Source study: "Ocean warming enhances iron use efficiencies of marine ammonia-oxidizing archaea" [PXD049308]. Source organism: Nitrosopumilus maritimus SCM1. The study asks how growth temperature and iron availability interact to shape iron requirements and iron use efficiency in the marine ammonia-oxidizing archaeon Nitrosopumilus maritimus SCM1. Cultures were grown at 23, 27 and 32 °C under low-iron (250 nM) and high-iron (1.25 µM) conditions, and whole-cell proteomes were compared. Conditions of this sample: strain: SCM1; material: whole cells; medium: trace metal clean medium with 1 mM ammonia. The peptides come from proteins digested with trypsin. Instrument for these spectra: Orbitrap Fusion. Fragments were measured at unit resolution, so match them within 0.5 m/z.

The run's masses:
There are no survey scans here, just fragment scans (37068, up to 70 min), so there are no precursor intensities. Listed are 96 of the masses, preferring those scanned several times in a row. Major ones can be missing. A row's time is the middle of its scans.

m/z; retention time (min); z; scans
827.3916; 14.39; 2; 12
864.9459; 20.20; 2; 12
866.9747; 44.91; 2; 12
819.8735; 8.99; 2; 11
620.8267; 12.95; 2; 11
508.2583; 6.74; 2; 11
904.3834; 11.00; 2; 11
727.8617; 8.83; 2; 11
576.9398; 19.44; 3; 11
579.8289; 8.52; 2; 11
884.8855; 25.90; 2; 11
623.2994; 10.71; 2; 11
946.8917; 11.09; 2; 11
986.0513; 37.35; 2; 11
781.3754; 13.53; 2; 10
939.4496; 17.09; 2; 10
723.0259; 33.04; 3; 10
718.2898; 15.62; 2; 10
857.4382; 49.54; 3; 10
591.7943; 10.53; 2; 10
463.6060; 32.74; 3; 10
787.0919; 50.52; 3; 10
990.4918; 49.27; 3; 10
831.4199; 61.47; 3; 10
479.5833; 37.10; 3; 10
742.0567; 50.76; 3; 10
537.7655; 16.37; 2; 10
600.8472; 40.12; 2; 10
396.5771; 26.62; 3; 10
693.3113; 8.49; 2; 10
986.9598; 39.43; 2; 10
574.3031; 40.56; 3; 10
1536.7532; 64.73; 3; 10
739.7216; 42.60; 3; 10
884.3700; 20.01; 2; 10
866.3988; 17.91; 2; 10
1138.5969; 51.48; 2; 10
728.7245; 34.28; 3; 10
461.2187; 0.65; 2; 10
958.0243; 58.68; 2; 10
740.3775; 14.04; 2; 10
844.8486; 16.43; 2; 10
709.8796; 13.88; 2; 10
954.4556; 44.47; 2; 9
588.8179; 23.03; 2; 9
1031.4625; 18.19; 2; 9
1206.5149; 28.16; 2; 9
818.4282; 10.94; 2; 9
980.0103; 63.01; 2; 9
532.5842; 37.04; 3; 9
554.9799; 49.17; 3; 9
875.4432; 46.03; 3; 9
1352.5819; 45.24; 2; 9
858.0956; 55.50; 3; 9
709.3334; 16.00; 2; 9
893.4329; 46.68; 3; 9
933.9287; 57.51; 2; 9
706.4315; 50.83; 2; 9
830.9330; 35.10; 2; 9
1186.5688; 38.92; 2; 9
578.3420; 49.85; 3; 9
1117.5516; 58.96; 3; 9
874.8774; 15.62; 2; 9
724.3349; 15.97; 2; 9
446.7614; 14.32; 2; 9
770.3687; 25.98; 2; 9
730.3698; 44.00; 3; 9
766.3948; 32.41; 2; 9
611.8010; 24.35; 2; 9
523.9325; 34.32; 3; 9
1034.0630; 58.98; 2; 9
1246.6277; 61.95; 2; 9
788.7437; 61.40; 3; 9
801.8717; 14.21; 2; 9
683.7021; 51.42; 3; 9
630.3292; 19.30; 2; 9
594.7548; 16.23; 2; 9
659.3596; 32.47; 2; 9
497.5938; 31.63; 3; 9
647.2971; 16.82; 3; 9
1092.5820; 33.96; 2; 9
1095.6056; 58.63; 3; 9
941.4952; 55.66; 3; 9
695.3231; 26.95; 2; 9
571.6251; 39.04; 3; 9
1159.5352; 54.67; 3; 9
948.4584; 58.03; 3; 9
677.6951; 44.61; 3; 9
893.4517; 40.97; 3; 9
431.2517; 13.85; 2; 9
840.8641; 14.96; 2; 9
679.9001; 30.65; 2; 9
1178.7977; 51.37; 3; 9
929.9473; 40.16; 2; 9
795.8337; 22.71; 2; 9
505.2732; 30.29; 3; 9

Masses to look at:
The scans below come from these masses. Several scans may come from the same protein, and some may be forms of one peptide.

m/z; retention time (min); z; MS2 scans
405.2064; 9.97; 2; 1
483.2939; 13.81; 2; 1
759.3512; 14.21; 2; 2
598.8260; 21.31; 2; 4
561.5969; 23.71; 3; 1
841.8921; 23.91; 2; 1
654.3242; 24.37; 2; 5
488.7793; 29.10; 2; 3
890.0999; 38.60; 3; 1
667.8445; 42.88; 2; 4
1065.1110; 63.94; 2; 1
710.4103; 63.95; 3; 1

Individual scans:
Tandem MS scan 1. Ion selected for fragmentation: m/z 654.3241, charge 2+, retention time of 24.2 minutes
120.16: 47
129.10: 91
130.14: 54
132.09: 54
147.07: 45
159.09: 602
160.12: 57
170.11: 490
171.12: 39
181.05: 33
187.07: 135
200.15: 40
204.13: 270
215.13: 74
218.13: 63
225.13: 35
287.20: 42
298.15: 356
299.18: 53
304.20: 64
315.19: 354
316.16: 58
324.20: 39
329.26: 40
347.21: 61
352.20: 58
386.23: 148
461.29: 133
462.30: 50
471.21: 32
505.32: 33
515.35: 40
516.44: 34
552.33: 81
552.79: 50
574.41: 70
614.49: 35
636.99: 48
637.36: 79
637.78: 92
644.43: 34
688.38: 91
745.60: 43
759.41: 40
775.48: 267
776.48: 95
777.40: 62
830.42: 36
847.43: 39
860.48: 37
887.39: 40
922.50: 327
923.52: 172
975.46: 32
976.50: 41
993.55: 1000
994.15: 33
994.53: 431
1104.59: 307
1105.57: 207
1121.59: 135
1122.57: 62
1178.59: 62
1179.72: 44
Fragment assignments: 993.55 y9; 298.15 b2-NH3; 315.19 b2; 922.50 y8; 1104.59 y10-NH3; 775.48 y7; 1105.57 y10-NH3 iso1; 923.52 y8 iso1; 386.23 b3; 1121.59 y10; 461.29 y4; 776.48 y7 iso1; 688.38 y6; 129.10 y1-H2O; 552.33 y10-H2O++; 574.41 y5; 218.13 y2; 1122.57 y10 iso1; 347.21 y3; 462.30 y4 iso1; 120.16 imm. F; 147.07 y1; 287.20 a2; 976.50 y9-NH3; 329.26 y3-H2O; 515.35 b4-H2O; 200.15 y2-H2O; 847.43 b7; 830.42 b7-NH3; 505.32 a4; 975.46 y9-H2O
Rank 1: WQAFSNLNEAK [0.99]
Source protein: Carbamoyl phosphate synthase arginine-specific large chain (Nmar_1085, A9A4K3)

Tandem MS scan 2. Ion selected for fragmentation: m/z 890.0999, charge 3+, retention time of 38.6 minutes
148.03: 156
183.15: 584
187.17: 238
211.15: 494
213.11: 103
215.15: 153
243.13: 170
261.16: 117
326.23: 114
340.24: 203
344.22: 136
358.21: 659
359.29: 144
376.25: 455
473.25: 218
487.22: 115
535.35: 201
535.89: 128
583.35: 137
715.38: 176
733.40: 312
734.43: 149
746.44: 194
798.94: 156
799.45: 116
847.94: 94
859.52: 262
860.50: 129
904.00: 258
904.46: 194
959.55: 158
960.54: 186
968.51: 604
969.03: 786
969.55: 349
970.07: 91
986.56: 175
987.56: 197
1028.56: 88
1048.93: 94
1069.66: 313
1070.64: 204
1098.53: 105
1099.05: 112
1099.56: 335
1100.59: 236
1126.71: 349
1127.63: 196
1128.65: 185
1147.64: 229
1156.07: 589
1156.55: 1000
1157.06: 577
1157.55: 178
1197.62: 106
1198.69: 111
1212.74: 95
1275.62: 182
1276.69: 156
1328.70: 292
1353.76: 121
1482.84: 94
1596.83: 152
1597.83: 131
Fragment assignments: 358.21 y3; 968.51 b16++; 1156.07 b19++; 733.40 y6; 904.00 b15++; 187.17 a2; 473.25 y4; 340.24 y3-H2O; 715.38 y6-H2O; 243.13 y2-H2O; 959.55 b16-H2O++; 148.03 y1; 798.94 b13++; 215.15 b2; 1596.83 b13; 734.43 y6 iso1; 359.29 y3 iso1; 344.22 b3; 1597.83 b13 iso1; 1353.76 b11; 261.16 y2; 326.23 b3-H2O; 1098.53 b18++
Rank 1: TLEWLQHNETTKDPIEPYDPIE [0.99]
Source protein: Carbamoyl phosphate synthase arginine-specific large chain (Nmar_1085, A9A4K3)

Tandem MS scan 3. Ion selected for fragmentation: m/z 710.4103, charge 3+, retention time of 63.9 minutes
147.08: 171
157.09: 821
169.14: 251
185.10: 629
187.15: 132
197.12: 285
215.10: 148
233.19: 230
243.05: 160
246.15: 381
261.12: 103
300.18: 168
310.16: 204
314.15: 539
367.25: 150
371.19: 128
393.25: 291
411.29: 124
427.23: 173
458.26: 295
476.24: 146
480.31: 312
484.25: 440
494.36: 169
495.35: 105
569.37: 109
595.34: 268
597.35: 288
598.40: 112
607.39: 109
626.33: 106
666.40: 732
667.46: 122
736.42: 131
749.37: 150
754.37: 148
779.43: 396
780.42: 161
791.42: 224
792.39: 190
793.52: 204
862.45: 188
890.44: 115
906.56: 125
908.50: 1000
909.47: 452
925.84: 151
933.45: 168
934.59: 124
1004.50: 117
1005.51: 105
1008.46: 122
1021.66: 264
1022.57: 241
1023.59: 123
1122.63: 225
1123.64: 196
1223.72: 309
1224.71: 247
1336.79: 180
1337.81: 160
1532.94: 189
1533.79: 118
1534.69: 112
Fragment assignments: 908.50 y8; 157.09 a2; 666.40 y6; 185.10 b2; 314.15 b3; 909.47 y8 iso1; 484.25 b5; 779.43 y7; 246.15 y2; 480.31 y4; 1223.72 y11; 393.25 y3; 597.35 b6; 197.12 y3++; 595.34 y5; 1021.66 y9; 1224.71 y11 iso1; 1122.63 y10; 793.52 b8; 1123.64 y10 iso1; 1532.94 y14; 1336.79 y12; 427.23 b4; 147.08 y1; 780.42 y7 iso1; 1337.81 y12 iso1; 906.56 b9; 667.46 y6 iso1; 1533.79 y14 iso1; 890.44 y8-H2O; 598.40 b6 iso1; 569.37 a6
Rank 1: AIELGIPVLTTIELADSFVK [0.99]
Source protein: Carbamoyl phosphate synthase arginine-specific large chain (Nmar_1085, A9A4K3)

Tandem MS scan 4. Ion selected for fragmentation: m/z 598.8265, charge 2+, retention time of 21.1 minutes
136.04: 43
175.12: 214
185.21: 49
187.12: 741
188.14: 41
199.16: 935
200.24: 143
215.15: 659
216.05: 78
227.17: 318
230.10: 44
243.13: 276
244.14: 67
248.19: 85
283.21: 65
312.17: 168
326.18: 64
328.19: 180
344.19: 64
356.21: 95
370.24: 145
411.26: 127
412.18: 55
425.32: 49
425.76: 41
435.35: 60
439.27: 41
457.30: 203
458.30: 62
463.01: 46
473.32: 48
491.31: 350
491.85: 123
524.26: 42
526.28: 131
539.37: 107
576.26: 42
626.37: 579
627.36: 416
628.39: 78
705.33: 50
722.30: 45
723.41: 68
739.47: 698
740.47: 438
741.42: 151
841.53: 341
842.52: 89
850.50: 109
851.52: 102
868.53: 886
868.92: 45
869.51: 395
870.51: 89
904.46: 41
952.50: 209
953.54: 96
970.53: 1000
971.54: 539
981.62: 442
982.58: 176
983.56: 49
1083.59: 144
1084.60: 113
Fragment assignments: 970.53 y8; 199.16 a2; 971.54 y8 iso1; 740.47 y6; 627.36 y5; 841.53 y7; 227.17 b2; 952.50 y8-H2O; 457.30 b4; 328.19 a3; 741.42 y6 iso1; 1083.59 y9; 526.28 y4; 411.26 y3; 1084.60 y9 iso1; 356.21 b3; 842.52 y7 iso1; 248.19 y2; 628.39 y5 iso1; 723.41 y6-NH3; 458.30 b4 iso1; 230.10 y2-H2O; 136.04 imm. Y; 439.27 b4-H2O
Rank 1: IIETITDYTK [0.99]
Source protein: Carbamoyl phosphate synthase arginine-specific large chain (Nmar_1085, A9A4K3)

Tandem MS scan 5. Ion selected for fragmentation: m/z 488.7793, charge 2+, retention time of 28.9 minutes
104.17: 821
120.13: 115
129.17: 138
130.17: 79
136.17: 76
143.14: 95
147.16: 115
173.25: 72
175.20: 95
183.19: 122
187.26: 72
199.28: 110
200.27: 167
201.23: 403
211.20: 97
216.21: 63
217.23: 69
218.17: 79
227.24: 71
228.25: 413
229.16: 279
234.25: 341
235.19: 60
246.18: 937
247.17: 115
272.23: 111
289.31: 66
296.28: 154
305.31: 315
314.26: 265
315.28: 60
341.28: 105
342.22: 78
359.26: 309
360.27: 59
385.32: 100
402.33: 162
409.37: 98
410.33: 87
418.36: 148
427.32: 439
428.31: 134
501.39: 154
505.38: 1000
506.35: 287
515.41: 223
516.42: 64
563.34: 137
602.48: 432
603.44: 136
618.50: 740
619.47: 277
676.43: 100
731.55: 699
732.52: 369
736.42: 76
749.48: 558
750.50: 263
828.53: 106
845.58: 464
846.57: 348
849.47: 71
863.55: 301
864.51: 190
Fragment assignments: 505.38 y5; 246.18 b2; 618.50 y6; 731.55 y7; 845.58 y8; 228.25 b2-H2O; 732.52 y7 iso1; 234.25 y2; 305.31 y3; 359.26 b3; 506.35 y5 iso1; 619.47 y6 iso1; 418.36 y4; 129.17 y1-H2O; 147.16 y1; 828.53 y8-NH3; 341.28 b3-H2O; 218.17 a2; 217.23 y2-NH3; 216.21 y2-H2O; 360.27 b3 iso1
Rank 1: MNLISLASK [0.99]
Source protein: Carbamoyl phosphate synthase arginine-specific large chain (Nmar_1085, A9A4K3)

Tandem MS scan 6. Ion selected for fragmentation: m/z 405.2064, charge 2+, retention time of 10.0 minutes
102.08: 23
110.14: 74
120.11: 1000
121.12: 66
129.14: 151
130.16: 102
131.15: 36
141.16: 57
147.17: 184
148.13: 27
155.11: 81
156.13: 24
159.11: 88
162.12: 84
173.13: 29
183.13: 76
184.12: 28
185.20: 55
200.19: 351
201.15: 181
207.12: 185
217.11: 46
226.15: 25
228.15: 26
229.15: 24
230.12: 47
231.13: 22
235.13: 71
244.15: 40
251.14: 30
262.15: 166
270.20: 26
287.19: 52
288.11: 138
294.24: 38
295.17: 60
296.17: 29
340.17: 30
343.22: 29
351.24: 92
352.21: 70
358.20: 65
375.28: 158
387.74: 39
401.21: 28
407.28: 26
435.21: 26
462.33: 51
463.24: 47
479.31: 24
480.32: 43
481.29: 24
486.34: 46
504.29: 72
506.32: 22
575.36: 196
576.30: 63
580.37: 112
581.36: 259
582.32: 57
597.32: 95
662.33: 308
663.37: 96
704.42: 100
Fragment assignments: 662.33 y6; 575.36 y5; 207.12 a2; 147.17 y1; 262.15 y2; 375.28 y3; 129.14 y1-H2O; 288.11 b3-H2O or y5++; 663.37 b6; 504.29 y4; 235.13 b2; 358.20 y3-NH3; 576.30 y5 iso1; 217.11 b2-H2O; 486.34 y4-H2O; 435.21 b4
Rank 1: FSAELDK [0.99]
Source protein: Carbamoyl phosphate synthase arginine-specific large chain (Nmar_1085, A9A4K3)

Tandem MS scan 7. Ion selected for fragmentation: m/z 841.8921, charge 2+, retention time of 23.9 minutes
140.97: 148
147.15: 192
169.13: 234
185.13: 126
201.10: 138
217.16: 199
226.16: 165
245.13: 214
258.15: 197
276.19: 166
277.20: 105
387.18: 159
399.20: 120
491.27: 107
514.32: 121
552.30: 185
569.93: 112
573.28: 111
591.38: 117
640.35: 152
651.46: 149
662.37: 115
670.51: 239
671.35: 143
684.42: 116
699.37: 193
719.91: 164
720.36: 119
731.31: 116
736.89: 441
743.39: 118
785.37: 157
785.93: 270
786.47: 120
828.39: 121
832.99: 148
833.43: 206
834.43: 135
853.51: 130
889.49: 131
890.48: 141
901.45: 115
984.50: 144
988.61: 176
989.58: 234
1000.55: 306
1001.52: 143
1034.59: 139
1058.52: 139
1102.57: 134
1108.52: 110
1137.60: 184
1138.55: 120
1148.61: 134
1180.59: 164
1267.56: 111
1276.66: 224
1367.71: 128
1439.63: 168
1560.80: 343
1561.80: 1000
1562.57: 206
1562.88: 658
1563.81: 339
Fragment assignments: 1000.55 y8; 245.13 b2; 217.16 a2; 258.15 y2-H2O; 699.37 y5; 147.15 y1; 552.30 y4; 1137.60 y9; 276.19 y2; 719.91 y12++; 387.18 y3-H2O; 785.37 y13++; 832.99 prec-H2O++; 984.50 b9; 1001.52 y8 iso1; 1367.71 y11; 828.39 y6; 1138.55 y9 iso1; 399.20 b4-H2O; 684.42 y11++
Rank 1: IMATEHTAEFFEEK [0.99]
Source protein: Carbamoyl phosphate synthase arginine-specific large chain (Nmar_1085, A9A4K3)

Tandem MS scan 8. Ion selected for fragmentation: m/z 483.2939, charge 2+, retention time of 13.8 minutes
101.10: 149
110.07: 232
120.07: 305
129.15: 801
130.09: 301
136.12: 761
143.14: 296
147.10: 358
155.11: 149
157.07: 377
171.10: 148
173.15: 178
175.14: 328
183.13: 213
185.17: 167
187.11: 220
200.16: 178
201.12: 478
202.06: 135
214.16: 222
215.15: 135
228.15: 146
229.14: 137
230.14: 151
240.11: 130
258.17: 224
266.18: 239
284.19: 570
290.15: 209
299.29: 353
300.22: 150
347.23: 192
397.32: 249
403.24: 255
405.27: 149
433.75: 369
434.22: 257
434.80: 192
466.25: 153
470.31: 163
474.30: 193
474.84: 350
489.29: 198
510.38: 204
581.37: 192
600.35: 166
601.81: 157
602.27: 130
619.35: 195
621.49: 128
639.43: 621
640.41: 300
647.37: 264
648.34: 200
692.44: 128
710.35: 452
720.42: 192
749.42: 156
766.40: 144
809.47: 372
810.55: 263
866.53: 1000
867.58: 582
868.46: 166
Fragment assignments: 866.53 y8; 129.15 a2; 639.43 y5; 867.58 y8 iso1; 284.19 y2; 157.07 b2; 809.47 y7; 433.75 y8++; 147.10 y1; 640.41 y5 iso1; 397.32 y3; 266.18 y2-H2O; 110.07 imm. H; 214.16 b3; 510.38 y4; 474.30 prec-H2O++; 405.27 y7++
Rank 1: VGGIEIIHK [0.99]
Source protein: Carbamoyl phosphate synthase arginine-specific large chain (Nmar_1085, A9A4K3)

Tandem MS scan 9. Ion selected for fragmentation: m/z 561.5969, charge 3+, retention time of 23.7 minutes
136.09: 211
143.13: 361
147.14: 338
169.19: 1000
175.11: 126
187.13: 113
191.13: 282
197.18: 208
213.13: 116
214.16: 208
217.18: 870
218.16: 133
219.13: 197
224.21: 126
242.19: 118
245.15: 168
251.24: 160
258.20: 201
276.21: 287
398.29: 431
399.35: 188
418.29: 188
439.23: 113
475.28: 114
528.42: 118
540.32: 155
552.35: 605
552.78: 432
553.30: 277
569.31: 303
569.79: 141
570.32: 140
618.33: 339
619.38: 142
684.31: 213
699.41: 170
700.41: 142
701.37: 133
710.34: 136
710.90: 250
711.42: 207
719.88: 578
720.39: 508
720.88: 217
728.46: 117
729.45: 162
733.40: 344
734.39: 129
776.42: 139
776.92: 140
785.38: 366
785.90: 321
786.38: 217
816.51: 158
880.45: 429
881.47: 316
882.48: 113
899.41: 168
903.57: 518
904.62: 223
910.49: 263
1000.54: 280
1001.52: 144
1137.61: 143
Same neutral mass as scan 7, in a different charge state and at about the same time. Shared peaks include that scan's y2, y4, y5, y8, y9, y11++, y12++ and y13++.
Fragment assignments: 217.18 a2; 552.35 y4; 719.88 y12++; 785.38 y13++; 147.14 y1; 569.31 y9++; 276.21 y2; 1000.54 y8; 684.31 y11++; 258.20 y2-H2O; 699.41 y5; 245.15 b2; 899.41 y7; 1001.52 y8 iso1; 1137.61 y9
Rank 1: IMATEHTAEFFEEK [0.99]
Source protein: Carbamoyl phosphate synthase arginine-specific large chain (Nmar_1085, A9A4K3)

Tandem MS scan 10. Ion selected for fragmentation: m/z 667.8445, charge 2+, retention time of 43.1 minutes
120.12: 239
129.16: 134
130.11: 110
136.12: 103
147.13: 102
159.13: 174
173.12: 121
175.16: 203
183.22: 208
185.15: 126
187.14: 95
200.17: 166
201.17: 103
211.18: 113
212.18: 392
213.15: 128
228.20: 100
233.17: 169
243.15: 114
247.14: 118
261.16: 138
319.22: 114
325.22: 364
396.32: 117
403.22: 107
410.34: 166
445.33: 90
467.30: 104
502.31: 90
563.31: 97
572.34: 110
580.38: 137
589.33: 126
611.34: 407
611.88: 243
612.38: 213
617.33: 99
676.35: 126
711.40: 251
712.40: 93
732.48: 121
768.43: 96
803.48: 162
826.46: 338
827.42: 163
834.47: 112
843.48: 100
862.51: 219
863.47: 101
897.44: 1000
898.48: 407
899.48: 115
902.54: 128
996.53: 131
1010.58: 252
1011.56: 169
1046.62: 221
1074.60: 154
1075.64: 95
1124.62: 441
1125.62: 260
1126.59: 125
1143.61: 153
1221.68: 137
Fragment assignments: 897.44 y7; 1124.62 y9; 611.34 y10++; 898.48 y7 iso1; 325.22 b3; 826.46 y6; 1125.62 y9 iso1; 1010.58 y8; 711.40 y5; 183.22 a2; 175.16 y1; 1011.56 y8 iso1; 410.34 a4; 827.42 y6 iso1; 1143.61 b10-NH3; 1221.68 y10; 580.38 y4; 211.18 b2; 467.30 y3; 136.12 imm. Y; 712.40 y5 iso1
Rank 1: LPNIADMLYER [0.99]
Source protein: Carbamoyl phosphate synthase arginine-specific large chain (Nmar_1085, A9A4K3)

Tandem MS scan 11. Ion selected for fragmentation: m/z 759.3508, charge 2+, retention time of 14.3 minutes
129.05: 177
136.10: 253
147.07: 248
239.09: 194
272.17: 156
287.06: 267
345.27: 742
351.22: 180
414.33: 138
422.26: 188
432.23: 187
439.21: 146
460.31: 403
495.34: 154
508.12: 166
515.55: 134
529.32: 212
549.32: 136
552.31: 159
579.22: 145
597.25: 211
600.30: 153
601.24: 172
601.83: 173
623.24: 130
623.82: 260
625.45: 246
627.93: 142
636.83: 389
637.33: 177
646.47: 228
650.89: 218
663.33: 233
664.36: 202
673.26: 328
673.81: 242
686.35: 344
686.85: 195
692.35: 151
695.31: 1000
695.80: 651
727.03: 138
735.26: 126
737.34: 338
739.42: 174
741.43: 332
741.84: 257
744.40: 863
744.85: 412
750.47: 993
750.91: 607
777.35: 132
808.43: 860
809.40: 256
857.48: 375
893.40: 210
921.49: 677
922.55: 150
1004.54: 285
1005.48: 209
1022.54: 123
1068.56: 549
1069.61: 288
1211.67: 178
Fragment assignments: 750.47 prec-H2O++; 808.43 y7; 921.49 y8; 1068.56 y9; 737.34 y6; 1069.61 y9 iso1; 287.06 b4; 809.40 y7 iso1; 136.10 imm. Y; 147.07 y1; 597.25 b6; 422.26 a5; 432.23 b5-H2O; 129.05 y1-H2O; 692.35 b7-H2O; 922.55 y8 iso1; 579.22 b6-H2O; 623.24 y5
Rank 1: ASAGYFIANNNTM[Oxidation]K [0.80]
Source protein: Proteasome subunit beta 2 (psmB2, A9A2U7), if the peptide is right

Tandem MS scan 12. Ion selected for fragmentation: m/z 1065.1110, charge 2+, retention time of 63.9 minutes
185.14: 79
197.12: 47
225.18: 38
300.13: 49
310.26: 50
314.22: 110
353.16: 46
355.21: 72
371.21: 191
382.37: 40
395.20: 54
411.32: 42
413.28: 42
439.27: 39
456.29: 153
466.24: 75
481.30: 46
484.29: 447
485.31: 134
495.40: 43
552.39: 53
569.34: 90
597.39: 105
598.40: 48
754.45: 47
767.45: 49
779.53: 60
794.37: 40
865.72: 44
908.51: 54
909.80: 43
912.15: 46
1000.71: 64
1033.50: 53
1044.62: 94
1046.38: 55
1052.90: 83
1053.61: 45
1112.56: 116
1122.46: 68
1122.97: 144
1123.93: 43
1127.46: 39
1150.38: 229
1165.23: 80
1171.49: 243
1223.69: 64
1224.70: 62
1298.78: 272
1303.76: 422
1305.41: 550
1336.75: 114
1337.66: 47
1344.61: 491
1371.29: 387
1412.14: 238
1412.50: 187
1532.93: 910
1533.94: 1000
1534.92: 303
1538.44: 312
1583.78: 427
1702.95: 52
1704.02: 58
Same neutral mass as scan 3, at another charge and at about the same time. The peaks in common include that scan's b3, b5, b6, y7, y8, y11, y12 and y14.
Fragment assignments: 1533.94 y14 iso1; 1532.93 y14; 484.29 b5; 456.29 a5; 485.31 b5 iso1; 1336.75 y12; 314.22 b3; 597.39 b6; 569.34 a6; 185.14 b2; 466.24 b5-H2O; 1223.69 y11; 1224.70 y11 iso1; 779.53 y7; 1704.02 y16 iso1; 908.51 y8; 1702.95 y16; 598.40 b6 iso1; 1337.66 y12 iso1
Rank 1: AIELGIPVLTTIELADSFVK [0.98]
Source protein: Carbamoyl phosphate synthase arginine-specific large chain (Nmar_1085, A9A4K3)

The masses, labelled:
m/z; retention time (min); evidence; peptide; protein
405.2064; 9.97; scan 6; FSAELDK; Carbamoyl phosphate synthase arginine-specific large chain (A9A4K3)
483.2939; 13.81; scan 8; VGGIEIIHK; Carbamoyl phosphate synthase arginine-specific large chain (A9A4K3)
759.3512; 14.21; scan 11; ASAGYFIANNNTM[Oxidation]K (uncertain); psmB2, if the peptide is right
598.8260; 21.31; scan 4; IIETITDYTK; Carbamoyl phosphate synthase arginine-specific large chain (A9A4K3)
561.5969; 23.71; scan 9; IMATEHTAEFFEEK; Carbamoyl phosphate synthase arginine-specific large chain (A9A4K3)
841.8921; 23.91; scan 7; IMATEHTAEFFEEK; Carbamoyl phosphate synthase arginine-specific large chain (A9A4K3)
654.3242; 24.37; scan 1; WQAFSNLNEAK; Carbamoyl phosphate synthase arginine-specific large chain (A9A4K3)
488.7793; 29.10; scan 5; MNLISLASK; Carbamoyl phosphate synthase arginine-specific large chain (A9A4K3)
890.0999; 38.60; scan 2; TLEWLQHNETTKDPIEPYDPIE; Carbamoyl phosphate synthase arginine-specific large chain (A9A4K3)
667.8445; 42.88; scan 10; LPNIADMLYER; Carbamoyl phosphate synthase arginine-specific large chain (A9A4K3)
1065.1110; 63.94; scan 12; AIELGIPVLTTIELADSFVK; Carbamoyl phosphate synthase arginine-specific large chain (A9A4K3)
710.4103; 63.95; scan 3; AIELGIPVLTTIELADSFVK; Carbamoyl phosphate synthase arginine-specific large chain (A9A4K3)

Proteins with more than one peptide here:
- Scans 1, 2, 3, 4, 5, 6, 7, 8, 9, 10 and 12: 9 peptides of Carbamoyl phosphate synthase arginine-specific large chain (Nmar_1085, A9A4K3). These scans cover residues 675-681, 689-699, 802-811, 856-864, 969-991, 998-1008 and 1039-1080 of its 1080 residues.